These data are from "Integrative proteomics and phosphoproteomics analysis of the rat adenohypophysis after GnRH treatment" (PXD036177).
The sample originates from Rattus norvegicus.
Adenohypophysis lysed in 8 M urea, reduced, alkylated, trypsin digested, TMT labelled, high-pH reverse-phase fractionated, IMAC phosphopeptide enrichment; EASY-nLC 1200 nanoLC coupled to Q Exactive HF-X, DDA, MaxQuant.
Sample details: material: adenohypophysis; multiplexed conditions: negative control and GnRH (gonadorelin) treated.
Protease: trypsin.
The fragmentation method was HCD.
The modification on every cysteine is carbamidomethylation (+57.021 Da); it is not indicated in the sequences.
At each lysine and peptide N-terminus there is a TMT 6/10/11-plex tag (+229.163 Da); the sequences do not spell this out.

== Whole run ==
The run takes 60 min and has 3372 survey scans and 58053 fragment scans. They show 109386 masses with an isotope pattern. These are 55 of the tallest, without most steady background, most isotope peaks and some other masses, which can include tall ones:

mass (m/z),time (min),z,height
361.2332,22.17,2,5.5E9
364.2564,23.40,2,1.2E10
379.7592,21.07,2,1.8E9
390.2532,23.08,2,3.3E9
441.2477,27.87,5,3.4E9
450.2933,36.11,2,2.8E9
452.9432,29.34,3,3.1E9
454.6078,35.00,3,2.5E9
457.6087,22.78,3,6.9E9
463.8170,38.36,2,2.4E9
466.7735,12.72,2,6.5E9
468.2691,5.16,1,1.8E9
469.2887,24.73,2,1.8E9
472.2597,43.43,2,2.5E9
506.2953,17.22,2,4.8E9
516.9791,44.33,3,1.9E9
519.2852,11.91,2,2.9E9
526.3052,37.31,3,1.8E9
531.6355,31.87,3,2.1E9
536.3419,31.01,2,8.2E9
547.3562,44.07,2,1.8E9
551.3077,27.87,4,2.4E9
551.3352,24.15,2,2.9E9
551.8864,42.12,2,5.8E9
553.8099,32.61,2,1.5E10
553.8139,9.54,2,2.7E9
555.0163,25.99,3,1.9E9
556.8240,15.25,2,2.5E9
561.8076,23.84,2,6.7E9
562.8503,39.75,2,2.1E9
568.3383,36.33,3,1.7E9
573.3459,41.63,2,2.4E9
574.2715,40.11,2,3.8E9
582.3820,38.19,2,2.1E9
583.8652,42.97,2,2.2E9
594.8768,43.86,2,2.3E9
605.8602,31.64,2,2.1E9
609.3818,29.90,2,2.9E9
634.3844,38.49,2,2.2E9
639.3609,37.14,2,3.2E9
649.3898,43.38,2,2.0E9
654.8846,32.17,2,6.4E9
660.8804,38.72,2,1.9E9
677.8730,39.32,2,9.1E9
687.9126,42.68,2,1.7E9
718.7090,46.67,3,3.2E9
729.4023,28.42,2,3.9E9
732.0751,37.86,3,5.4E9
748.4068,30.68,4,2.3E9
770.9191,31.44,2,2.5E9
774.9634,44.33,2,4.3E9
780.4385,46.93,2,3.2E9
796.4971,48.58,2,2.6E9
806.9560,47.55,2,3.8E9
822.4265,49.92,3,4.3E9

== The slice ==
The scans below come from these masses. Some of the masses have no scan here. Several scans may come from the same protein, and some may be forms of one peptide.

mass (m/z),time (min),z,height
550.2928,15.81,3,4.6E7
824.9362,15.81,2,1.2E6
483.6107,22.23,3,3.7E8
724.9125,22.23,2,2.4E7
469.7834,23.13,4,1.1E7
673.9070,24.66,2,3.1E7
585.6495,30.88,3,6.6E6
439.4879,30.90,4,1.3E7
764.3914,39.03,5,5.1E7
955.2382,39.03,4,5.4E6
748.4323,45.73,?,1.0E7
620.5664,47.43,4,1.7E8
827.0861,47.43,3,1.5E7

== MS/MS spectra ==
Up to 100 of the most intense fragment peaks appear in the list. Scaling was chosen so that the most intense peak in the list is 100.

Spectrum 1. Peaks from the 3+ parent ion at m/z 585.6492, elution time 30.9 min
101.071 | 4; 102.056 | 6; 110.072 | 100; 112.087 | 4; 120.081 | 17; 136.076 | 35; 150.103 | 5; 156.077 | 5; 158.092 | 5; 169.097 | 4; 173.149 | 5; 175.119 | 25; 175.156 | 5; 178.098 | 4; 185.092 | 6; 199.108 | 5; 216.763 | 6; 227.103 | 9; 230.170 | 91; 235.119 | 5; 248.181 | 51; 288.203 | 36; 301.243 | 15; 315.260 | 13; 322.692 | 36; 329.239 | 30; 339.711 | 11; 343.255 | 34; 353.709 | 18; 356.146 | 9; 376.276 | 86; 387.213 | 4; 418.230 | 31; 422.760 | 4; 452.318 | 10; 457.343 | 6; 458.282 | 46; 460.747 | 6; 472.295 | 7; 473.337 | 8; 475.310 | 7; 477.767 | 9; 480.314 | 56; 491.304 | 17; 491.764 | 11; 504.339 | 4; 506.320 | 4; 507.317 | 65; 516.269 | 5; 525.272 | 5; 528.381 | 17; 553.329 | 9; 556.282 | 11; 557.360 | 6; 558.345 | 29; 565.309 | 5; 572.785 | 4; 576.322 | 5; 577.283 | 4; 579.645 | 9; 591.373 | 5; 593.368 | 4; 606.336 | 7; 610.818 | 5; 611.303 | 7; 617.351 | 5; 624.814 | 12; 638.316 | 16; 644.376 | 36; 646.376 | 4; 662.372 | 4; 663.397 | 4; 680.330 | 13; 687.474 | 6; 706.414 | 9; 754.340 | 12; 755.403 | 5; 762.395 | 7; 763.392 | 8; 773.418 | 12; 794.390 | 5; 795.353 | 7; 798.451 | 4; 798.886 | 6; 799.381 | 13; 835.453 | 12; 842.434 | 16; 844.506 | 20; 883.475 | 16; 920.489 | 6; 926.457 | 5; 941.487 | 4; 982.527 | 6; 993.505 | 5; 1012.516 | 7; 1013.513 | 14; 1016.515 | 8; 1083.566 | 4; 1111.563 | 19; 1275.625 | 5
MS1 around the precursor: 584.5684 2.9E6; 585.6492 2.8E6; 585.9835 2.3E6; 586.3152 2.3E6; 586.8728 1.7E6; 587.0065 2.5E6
Ranking:
- LHPEEFEHMK	99%
Assignments: 102.056 is Imm-E, 110.072 is Imm-H, 120.081 is Imm-F, 199.108 is int. PE-CO, 227.103 is int. PE, 230.170 is cleaved tag, 235.119 is int. HP, 315.260 is a1, 322.692 is y3++, 343.255 is b1, 353.709 is b4++, 356.146 is int. PEE, 376.276 is y1, 387.213 is y4++, 418.230 is b5++, 452.318 is a2, 460.747 is y5++, 480.314 is b2, 491.764 is b6++, 507.317 is y2, 525.272 is y6++, 556.282 is b7++, 579.645 is precursor-H2O+++, 624.814 is b8++, 638.316 is y8++, 644.376 is y3, 706.414 is b4, 755.403 is y4-H2O, 773.418 is y4, 835.453 is b5, 920.489 is y5, 982.527 is b6, 1083.566 is a7, 1111.563 is b7, 1275.625 is y8

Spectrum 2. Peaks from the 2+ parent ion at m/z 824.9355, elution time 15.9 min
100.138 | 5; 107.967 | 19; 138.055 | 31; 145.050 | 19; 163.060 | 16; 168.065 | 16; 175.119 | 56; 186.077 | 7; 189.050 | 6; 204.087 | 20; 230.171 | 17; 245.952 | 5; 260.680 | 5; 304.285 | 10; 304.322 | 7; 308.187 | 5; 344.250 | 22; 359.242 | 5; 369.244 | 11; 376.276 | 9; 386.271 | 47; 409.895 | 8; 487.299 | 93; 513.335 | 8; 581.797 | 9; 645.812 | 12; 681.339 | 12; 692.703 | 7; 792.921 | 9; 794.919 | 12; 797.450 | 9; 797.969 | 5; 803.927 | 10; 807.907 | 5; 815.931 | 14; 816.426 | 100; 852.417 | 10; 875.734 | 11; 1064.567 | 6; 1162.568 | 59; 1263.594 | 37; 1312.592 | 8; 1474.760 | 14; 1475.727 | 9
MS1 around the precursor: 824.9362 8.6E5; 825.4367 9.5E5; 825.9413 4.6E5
Ranking:
- RPQGESYDQAIR	98%
Assignments: 175.119 is y1, 230.171 is cleaved tag, 359.242 is y3, 386.271 is b1, 487.299 is y4, 581.797 is b8++, 645.812 is b9++, 681.339 is b10++, 797.450 is b5, 815.931 is precursor-H2O++, 816.426 is precursor-NH3++, 852.417 is y7, 1162.568 is b8, 1263.594 is y11, 1474.760 is b11

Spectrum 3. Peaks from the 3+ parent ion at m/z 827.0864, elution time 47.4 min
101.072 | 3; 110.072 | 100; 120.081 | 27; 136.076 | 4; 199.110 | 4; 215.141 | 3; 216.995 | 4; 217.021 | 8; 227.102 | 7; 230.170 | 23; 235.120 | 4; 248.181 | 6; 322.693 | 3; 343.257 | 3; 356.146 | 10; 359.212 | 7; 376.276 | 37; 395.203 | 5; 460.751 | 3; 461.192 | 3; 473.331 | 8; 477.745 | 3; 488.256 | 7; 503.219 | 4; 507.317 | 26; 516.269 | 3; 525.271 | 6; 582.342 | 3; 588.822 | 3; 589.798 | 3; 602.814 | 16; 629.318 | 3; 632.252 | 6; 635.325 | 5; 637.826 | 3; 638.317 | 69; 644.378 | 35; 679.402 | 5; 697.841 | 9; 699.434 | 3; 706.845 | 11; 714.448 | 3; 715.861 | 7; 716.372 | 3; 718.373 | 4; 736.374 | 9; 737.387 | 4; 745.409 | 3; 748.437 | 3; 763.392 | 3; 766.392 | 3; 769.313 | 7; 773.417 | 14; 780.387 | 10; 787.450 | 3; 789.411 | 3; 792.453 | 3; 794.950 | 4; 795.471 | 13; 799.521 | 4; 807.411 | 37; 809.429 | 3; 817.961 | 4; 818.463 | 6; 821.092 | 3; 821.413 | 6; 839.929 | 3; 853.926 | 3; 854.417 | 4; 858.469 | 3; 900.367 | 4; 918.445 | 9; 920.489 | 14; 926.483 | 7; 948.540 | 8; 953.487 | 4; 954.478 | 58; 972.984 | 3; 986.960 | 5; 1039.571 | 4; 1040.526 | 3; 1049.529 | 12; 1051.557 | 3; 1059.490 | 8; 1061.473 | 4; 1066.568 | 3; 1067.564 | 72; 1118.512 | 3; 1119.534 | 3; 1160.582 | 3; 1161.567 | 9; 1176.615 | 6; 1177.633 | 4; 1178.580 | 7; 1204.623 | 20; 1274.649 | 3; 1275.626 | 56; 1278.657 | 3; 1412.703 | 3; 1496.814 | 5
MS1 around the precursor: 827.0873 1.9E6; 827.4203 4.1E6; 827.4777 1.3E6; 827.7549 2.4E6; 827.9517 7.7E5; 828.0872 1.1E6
Compared with scan 1, the neutral mass is about 724.31 Da heavier. Shared peaks include scan 1's y3, y3++, y4, y5, y5++, y6++, y8 and y8++. Moved by the same mass, divided by the ion's charge: that scan's b1 to 1067.564 (b7 here), b2 to 1204.623 (b8 here), b4++ to 715.861 (b10++ here), b5++ to 780.387 (b11++ here), b6++ to 853.926 (b12++ here).
Ranking:
- EEFTAFLHPEEFEHMK	99%
Assignments: 110.072 is Imm-H, 120.081 is Imm-F, 199.110 is int. PE-CO, 227.102 is int. PE, 230.170 is cleaved tag, 235.120 is int. HP, 322.693 is y3++, 356.146 is int. PEE, 359.212 is b1, 376.276 is y1, 460.751 is y5++, 488.256 is b2, 503.219 is int. PEEF, 507.317 is y2, 516.269 is y6-H2O++, 525.271 is y6++, 589.798 is y7++, 602.814 is b8++, 629.318 is y8-H2O++, 635.325 is b3, 638.317 is y8++, 644.378 is y3, 697.841 is y9-H2O++, 706.845 is y9++, 715.861 is b10++, 718.373 is b4-H2O, 736.374 is b4, 763.392 is y10++, 769.313 is int. PEEFEH, 773.417 is y4, 780.387 is b11++, 789.411 is b5-H2O, 807.411 is b5, 821.092 is precursor-H2O+++, 821.413 is precursor-NH3+++, 853.926 is b12++, 918.445 is b13++, 920.489 is y5, 926.483 is a6, 954.478 is b6, 986.960 is b14++, 1039.571 is a7, 1049.529 is y6, 1067.564 is b7, 1160.582 is y7-H2O, 1161.567 is y7-NH3, 1178.580 is y7, 1204.623 is b8, 1275.626 is y8, 1412.703 is y9

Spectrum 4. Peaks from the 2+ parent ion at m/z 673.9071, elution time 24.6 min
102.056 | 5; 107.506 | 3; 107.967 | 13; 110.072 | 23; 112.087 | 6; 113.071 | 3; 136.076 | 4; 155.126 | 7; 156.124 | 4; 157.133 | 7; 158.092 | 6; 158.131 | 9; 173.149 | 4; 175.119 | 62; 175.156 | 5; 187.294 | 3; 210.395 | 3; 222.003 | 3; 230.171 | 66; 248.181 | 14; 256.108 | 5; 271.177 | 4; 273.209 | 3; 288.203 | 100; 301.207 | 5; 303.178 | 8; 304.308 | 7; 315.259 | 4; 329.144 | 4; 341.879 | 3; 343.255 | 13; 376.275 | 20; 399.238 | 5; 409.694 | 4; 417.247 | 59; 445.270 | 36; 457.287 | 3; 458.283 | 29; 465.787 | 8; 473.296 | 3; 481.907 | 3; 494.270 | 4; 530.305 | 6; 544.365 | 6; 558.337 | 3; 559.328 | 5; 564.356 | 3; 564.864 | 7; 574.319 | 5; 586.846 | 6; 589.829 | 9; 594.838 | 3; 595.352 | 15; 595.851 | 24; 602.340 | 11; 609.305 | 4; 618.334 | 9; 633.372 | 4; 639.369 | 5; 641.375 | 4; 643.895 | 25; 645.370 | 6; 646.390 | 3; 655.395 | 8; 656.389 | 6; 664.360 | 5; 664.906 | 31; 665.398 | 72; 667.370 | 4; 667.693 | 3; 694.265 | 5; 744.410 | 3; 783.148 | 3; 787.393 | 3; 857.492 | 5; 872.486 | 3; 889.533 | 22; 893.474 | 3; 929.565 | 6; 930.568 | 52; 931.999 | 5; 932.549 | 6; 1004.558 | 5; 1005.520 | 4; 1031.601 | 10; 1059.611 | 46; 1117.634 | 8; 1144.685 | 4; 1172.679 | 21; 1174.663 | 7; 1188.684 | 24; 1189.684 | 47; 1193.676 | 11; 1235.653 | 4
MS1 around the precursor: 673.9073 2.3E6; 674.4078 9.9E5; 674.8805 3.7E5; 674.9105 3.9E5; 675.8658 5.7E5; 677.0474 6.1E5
Ranking:
- LDKDEIR	75%
- none of these	25%
Assignments: 102.056 is Imm-E, 112.087 is Imm-R-NH3, 158.092 is y1-NH3, 175.119 is y1, 230.171 is cleaved tag, 271.177 is y2-NH3, 288.203 is y2, 315.259 is a1, 343.255 is b1, 399.238 is y3-H2O, 417.247 is y3, 445.270 is y5++, 458.283 is b2, 465.787 is b4++, 473.296 is int. DK, 494.270 is y6-NH3++, 530.305 is b5++, 586.846 is b6++, 664.906 is precursor-H2O++, 665.398 is precursor-NH3++, 889.533 is y5, 930.568 is b4, 1004.558 is y6, 1059.611 is b5

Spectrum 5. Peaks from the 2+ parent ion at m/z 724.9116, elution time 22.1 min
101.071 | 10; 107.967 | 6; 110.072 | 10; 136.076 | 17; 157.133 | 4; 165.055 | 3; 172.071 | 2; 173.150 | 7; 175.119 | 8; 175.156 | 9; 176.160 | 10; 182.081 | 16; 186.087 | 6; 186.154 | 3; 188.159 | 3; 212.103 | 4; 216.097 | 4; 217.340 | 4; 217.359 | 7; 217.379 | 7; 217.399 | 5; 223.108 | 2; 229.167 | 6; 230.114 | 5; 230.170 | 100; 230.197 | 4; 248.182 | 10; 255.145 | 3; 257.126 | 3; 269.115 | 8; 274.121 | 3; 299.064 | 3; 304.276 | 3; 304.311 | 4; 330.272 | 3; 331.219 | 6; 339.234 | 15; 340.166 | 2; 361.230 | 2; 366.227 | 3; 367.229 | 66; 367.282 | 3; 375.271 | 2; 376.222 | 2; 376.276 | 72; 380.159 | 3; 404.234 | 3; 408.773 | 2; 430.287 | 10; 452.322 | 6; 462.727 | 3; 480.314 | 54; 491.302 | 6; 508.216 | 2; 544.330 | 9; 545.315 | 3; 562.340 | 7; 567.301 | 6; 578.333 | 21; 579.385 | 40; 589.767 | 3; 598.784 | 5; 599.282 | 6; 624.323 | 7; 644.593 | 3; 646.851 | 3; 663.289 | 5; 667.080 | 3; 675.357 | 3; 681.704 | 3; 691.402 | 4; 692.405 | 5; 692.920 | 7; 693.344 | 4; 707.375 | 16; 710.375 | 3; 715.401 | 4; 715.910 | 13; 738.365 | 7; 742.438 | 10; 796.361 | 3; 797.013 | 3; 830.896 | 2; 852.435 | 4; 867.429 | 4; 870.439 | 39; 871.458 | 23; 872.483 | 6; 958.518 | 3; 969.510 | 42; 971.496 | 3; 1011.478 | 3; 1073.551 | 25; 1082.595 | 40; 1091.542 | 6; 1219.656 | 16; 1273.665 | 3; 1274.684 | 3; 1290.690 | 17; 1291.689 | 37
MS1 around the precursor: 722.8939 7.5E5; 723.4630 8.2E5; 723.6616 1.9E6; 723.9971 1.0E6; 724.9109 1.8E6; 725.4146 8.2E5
Ranking:
- HLVYESDK	99%
Assignments: 110.072 is Imm-H, 136.076 is Imm-Y, 230.170 is cleaved tag, 339.234 is a1, 367.229 is b1, 376.222 is int. LVY, 376.276 is y1, 452.322 is a2, 480.314 is b2, 491.302 is y2, 578.333 is y3, 579.385 is b3, 707.375 is y4, 715.910 is precursor-H2O++, 742.438 is b4, 852.435 is y5-H2O, 870.439 is y5, 958.518 is b6, 969.510 is y6, 1073.551 is b7, 1082.595 is y7

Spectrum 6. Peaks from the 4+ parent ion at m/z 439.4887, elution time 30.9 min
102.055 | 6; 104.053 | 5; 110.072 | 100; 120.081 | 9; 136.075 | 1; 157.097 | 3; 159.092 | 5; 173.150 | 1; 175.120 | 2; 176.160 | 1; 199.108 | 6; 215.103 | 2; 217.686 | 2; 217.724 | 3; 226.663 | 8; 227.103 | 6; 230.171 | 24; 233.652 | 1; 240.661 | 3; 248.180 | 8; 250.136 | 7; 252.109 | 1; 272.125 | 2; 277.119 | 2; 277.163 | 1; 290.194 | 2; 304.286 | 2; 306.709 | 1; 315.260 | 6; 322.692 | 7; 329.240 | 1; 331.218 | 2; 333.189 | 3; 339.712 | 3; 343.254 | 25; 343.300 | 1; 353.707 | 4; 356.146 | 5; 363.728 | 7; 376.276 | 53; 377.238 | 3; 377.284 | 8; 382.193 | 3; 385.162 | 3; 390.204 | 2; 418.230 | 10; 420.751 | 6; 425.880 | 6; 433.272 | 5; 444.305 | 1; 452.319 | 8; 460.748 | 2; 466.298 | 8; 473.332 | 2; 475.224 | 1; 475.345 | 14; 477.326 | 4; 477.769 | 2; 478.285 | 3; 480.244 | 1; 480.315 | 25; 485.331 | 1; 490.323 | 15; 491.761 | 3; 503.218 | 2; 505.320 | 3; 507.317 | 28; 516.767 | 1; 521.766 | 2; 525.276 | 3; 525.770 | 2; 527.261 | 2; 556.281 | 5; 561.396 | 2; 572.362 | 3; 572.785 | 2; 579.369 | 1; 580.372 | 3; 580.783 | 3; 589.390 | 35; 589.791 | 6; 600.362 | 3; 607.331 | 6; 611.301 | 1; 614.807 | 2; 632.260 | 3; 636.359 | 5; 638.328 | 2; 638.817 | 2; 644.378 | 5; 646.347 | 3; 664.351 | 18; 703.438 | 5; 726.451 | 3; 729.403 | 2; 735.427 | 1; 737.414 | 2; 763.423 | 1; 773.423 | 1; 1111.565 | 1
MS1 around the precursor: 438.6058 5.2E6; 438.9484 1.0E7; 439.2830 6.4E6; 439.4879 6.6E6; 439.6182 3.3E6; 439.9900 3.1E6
Same neutral mass as scan 1, at another charge and at about the same time. Recurring here: scan 1's b7++, y1, y2, y3, y3++, y4, y5++ and y6++.
Ranking:
- LHPEEFEHMK	99%
Assignments: 102.055 is Imm-E, 104.053 is Imm-M, 110.072 is Imm-H, 120.081 is Imm-F, 199.108 is int. PE-CO, 227.103 is int. PE, 230.171 is cleaved tag, 240.661 is b2++, 277.119 is int. EF, 315.260 is a1, 322.692 is y3++, 343.254 is b1, 353.707 is b4++, 356.146 is int. PEE, 376.276 is y1, 418.230 is b5++, 425.880 is y8+++, 452.319 is a2, 460.748 is y5++, 480.315 is b2, 491.761 is b6++, 503.218 is int. PEEF, 507.317 is y2, 525.276 is y6++, 556.281 is b7++, 580.783 is y7-H2O++, 589.791 is y7++, 632.260 is int. PEEFE, 644.378 is y3, 773.423 is y4, 1111.565 is b7

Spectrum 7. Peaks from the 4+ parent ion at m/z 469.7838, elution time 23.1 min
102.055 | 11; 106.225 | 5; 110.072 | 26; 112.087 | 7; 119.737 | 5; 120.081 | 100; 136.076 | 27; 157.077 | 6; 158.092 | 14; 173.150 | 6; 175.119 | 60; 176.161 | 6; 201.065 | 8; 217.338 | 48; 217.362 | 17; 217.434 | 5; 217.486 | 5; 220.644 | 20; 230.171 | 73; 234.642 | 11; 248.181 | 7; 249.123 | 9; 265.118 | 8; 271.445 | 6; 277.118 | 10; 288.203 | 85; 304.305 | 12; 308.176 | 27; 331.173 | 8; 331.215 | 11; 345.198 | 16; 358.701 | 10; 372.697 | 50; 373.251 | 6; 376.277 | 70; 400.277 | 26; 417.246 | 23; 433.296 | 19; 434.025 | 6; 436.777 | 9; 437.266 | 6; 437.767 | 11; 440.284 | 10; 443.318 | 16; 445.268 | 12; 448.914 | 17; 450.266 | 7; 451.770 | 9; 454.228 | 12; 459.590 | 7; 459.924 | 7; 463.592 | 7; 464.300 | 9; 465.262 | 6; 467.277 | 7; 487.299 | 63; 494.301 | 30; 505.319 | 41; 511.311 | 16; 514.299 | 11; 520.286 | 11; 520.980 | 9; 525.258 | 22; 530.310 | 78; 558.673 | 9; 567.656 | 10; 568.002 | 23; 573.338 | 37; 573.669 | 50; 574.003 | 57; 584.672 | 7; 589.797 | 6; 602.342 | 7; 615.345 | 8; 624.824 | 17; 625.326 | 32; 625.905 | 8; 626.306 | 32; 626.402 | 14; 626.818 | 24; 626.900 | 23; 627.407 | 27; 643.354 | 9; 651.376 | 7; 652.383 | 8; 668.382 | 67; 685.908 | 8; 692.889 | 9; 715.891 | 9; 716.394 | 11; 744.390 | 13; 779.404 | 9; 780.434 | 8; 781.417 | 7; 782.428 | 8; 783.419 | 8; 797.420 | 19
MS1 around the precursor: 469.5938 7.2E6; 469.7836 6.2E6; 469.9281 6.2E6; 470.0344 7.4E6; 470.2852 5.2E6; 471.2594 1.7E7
Ranking:
- DGKLDKDEIR	60%
- none of these	40%
Assignments: 102.055 is Imm-E, 112.087 is Imm-R-NH3, 158.092 is y1-NH3, 175.119 is y1, 230.171 is cleaved tag, 288.203 is y2, 345.198 is b1, 417.246 is y3, 445.268 is y5++, 487.299 is b7+++, 494.301 is b5++, 511.311 is y9+++, 530.310 is b8+++, 568.002 is b9+++

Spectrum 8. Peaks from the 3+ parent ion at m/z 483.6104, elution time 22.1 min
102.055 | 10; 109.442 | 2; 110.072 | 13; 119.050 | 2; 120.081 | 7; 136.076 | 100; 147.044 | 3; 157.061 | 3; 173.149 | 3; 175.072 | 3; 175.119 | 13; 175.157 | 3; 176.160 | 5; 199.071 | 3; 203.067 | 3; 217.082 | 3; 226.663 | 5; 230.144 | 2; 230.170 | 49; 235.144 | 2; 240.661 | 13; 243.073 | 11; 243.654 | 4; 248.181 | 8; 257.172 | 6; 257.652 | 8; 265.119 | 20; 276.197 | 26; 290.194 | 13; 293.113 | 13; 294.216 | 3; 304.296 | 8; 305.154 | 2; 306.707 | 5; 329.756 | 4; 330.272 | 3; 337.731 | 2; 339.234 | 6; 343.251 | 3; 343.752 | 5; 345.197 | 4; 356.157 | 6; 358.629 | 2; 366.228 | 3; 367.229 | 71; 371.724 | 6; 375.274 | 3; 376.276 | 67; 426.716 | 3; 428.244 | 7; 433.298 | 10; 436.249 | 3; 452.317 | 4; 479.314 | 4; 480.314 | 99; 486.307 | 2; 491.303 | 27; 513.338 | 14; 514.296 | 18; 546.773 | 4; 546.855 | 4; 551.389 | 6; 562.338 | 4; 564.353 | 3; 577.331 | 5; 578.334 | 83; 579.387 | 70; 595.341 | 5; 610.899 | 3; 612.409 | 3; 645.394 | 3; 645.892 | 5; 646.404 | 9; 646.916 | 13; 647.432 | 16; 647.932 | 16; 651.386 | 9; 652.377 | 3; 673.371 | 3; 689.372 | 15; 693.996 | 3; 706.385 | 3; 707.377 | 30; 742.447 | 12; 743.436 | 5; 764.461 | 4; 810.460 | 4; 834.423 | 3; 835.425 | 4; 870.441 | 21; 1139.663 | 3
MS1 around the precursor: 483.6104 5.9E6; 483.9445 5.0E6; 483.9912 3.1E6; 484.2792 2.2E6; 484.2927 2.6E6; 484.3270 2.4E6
Same neutral mass as scan 5, in a different charge state and at about the same time. The peaks in common include that scan's b2, b3, b4, y1, y2, y3, y4 and y5.
Ranking:
- HLVYESDK	99%
Assignments: 102.055 is Imm-E, 110.072 is Imm-H, 136.076 is Imm-Y, 175.072 is int. SD-CO, 199.071 is int. ES-H2O, 203.067 is int. SD, 217.082 is int. ES, 230.170 is cleaved tag, 240.661 is b2++, 265.119 is int. YE-CO, 290.194 is b3++, 293.113 is int. YE, 339.234 is a1, 367.229 is b1, 371.724 is b4++, 376.276 is y1, 426.716 is y5-H2O++, 436.249 is b5++, 452.317 is a2, 480.314 is b2, 491.303 is y2, 551.389 is a3, 578.334 is y3, 579.387 is b3, 689.372 is y4-H2O, 707.377 is y4, 742.447 is b4, 870.441 is y5

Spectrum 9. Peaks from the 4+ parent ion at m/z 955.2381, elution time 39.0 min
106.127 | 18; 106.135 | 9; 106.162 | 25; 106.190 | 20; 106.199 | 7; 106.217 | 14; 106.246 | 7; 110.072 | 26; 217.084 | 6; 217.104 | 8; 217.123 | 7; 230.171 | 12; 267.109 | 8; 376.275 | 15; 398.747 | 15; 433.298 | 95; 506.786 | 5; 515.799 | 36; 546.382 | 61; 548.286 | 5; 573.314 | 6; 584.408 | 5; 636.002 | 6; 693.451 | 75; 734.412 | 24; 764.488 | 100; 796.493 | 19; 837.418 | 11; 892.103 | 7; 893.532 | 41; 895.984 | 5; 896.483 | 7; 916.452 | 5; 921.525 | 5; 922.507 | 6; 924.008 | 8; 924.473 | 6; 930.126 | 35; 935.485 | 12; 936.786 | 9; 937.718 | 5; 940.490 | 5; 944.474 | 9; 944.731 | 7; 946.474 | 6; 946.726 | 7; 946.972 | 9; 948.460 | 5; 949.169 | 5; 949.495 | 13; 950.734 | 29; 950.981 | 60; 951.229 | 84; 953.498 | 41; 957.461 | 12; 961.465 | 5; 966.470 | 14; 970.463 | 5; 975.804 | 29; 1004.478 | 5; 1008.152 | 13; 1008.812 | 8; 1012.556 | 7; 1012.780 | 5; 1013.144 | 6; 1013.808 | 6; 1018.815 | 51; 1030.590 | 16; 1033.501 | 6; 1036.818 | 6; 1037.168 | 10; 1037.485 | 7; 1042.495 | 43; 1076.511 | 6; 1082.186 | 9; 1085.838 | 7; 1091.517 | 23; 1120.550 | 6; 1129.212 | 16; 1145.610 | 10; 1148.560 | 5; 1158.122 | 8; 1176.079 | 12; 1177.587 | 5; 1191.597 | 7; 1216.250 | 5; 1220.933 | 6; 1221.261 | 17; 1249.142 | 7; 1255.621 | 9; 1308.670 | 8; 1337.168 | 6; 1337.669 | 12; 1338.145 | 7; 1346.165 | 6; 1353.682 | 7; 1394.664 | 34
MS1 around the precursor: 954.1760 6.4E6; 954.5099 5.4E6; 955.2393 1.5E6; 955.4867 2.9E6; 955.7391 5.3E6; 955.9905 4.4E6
Ranking:
- VVRPDSELGERPPEDNQSFQYDHEAFLGK	99%
Assignments: 110.072 is Imm-H, 217.084 is int. SE, 230.171 is cleaved tag, 267.109 is int. HE, 376.275 is y1, 398.747 is b5++, 433.298 is y2, 506.786 is b7++, 515.799 is y7++, 546.382 is y3, 573.314 is y8++, 584.408 is b3, 636.002 is b15+++, 693.451 is y4, 734.412 is b11++, 764.488 is y5, 796.493 is b5, 837.418 is b20+++, 893.532 is y6, 895.984 is b14++, 896.483 is b14++ isotope, 930.126 is b22+++, 948.460 is y14-NH3++, 950.734 is precursor-H2O++++, 950.981 is precursor-NH3++++, 951.229 is precursor-NH3++++ isotope, 953.498 is b15++, 975.804 is b23+++, 1008.152 is y24+++, 1012.556 is b7, 1018.815 is b24+++, 1030.590 is y7, 1042.495 is b25+++, 1091.517 is b26+++, 1129.212 is b27+++, 1145.610 is y8, 1176.079 is y18++, 1191.597 is b19++, 1255.621 is b20++, 1308.670 is y9, 1337.168 is b21++, 1337.669 is b21++ isotope, 1338.145 is y21-H2O++, 1394.664 is b22++

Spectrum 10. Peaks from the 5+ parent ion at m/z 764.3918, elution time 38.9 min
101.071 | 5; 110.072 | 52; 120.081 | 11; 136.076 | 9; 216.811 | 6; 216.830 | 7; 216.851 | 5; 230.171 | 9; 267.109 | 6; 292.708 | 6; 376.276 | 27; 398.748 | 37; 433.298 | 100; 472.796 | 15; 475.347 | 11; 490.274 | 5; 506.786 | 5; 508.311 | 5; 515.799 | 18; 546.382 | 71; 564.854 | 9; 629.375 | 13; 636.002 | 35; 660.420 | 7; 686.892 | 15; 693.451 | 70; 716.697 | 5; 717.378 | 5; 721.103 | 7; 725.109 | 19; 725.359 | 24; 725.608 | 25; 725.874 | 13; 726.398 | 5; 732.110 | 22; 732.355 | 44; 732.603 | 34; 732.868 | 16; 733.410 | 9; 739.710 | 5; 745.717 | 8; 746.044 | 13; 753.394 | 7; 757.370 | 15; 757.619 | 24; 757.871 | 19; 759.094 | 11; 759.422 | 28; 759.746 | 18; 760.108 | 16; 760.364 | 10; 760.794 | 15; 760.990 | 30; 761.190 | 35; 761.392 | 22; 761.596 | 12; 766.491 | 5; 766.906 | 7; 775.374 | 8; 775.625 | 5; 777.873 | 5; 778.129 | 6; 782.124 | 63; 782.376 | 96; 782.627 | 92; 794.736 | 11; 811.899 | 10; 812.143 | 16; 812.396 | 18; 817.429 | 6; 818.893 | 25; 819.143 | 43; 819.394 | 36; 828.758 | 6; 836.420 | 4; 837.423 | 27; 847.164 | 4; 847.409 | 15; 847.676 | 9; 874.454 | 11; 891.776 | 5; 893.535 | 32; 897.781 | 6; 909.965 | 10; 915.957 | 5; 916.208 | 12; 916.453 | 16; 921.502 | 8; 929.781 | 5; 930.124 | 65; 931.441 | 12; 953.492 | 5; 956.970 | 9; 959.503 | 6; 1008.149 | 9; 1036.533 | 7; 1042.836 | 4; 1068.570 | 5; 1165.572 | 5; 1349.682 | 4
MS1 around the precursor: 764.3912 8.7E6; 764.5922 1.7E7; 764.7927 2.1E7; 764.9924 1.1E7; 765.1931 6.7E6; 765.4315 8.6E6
The same neutral mass as scan 9, in a different charge state and at about the same time. The peaks in common include scan 9's b22+++, y1, y2, y3, y4, y6, y7++ and y24+++.
Ranking:
- VVRPDSELGERPPEDNQSFQYDHEAFLGK	99%
Assignments: 101.071 is Imm-Q, 110.072 is Imm-H, 120.081 is Imm-F, 136.076 is Imm-Y, 230.171 is cleaved tag, 292.708 is b3++, 376.276 is y1, 398.748 is b5++, 433.298 is y2, 506.786 is b7++, 515.799 is y7++, 546.382 is y3, 636.002 is b15+++, 693.451 is y4, 716.697 is b17+++, 745.717 is b18+++, 760.794 is precursor-H2O^5, 760.990 is precursor-NH3^5, 761.190 is precursor-NH3^5 isotope, 761.392 is precursor-NH3^5 2nd isotope, 761.596 is precursor-NH3^5 3rd isotope, 794.736 is b19+++, 837.423 is b20+++, 891.776 is b21+++, 893.535 is y6, 930.124 is b22+++, 953.492 is b15++, 956.970 is y14++, 1008.149 is y24+++

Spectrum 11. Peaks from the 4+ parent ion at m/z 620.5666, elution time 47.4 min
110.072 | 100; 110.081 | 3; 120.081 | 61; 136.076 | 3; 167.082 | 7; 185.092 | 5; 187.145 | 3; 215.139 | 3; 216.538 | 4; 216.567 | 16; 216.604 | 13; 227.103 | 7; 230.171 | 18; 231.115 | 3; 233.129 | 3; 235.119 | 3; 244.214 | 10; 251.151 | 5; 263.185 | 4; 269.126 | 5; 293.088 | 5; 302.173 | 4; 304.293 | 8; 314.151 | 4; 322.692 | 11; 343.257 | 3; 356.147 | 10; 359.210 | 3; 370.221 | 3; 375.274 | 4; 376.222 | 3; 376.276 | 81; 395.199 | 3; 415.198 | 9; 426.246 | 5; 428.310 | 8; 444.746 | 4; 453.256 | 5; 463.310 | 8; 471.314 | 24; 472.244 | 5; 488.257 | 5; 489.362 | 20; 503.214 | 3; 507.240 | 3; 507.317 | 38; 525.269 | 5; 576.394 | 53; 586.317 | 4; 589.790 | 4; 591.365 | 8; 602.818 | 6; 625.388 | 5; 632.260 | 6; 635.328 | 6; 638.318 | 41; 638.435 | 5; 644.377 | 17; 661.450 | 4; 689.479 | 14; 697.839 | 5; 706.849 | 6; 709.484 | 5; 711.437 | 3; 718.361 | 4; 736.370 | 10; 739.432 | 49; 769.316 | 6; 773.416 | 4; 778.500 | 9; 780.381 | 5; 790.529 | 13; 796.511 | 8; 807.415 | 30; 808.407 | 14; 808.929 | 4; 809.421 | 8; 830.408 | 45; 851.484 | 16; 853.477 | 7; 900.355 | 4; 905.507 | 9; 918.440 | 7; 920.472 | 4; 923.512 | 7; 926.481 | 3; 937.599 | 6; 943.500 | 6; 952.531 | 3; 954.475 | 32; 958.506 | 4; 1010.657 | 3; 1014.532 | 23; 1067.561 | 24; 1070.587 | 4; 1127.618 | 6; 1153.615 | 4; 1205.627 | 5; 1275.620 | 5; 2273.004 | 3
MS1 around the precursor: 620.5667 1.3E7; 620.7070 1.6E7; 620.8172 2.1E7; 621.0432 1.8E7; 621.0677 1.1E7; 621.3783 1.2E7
Same neutral mass as scan 3, in a different charge state and at about the same time. The peaks in common include that scan's y3++, y4, y5, y6++, y7++, y8, y8++ and y9++.
Ranking:
- EEFTAFLHPEEFEHMK	99%
Assignments: 110.072 is Imm-H, 120.081 is Imm-F, 227.103 is int. PE, 230.171 is cleaved tag, 235.119 is int. HP, 251.151 is int. LH, 322.692 is y3++, 356.147 is int. PEE, 359.210 is b1, 376.276 is y1, 488.257 is b2, 503.214 is int. PEEF, 507.317 is y2, 525.269 is y6++, 589.790 is y7++, 602.818 is b8++, 632.260 is int. PEEFE, 635.328 is b3, 638.318 is y8++, 644.377 is y3, 697.839 is y9-H2O++, 706.849 is y9++, 718.361 is b4-H2O, 736.370 is b4, 769.316 is int. PEEFEH, 773.416 is y4, 780.381 is b11++, 807.415 is b5, 918.440 is b13++, 920.472 is y5, 926.481 is a6, 954.475 is b6, 1067.561 is b7, 1275.620 is y8

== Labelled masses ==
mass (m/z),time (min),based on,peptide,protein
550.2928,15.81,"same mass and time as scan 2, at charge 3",RPQGESYDQAIR,Supt6h
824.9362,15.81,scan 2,RPQGESYDQAIR,Supt6h
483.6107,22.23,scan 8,HLVYESDK,Rcn1
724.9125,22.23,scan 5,HLVYESDK,Rcn1
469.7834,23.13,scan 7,DGKLDKDEIR (uncertain),"Rcn1, if the peptide is right"
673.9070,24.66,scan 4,LDKDEIR (uncertain),"Rcn1, if the peptide is right"
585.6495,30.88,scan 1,LHPEEFEHMK,Rcn1
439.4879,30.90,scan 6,LHPEEFEHMK,Rcn1
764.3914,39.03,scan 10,VVRPDSELGERPPEDNQSFQYDHEAFLGK,Rcn1
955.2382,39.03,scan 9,VVRPDSELGERPPEDNQSFQYDHEAFLGK,Rcn1
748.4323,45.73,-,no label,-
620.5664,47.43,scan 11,EEFTAFLHPEEFEHMK,Rcn1
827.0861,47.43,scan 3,EEFTAFLHPEEFEHMK,Rcn1

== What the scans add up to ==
- Scans 1, 3, 5, 6, 8, 9, 10 and 11: 4 peptides of Reticulocalbin-1 (Rcn1, D3ZUB0). These scans cover residues 32-60, 183-198 and 281-288 of its 325 residues. Scans 4 and 7 may belong here too.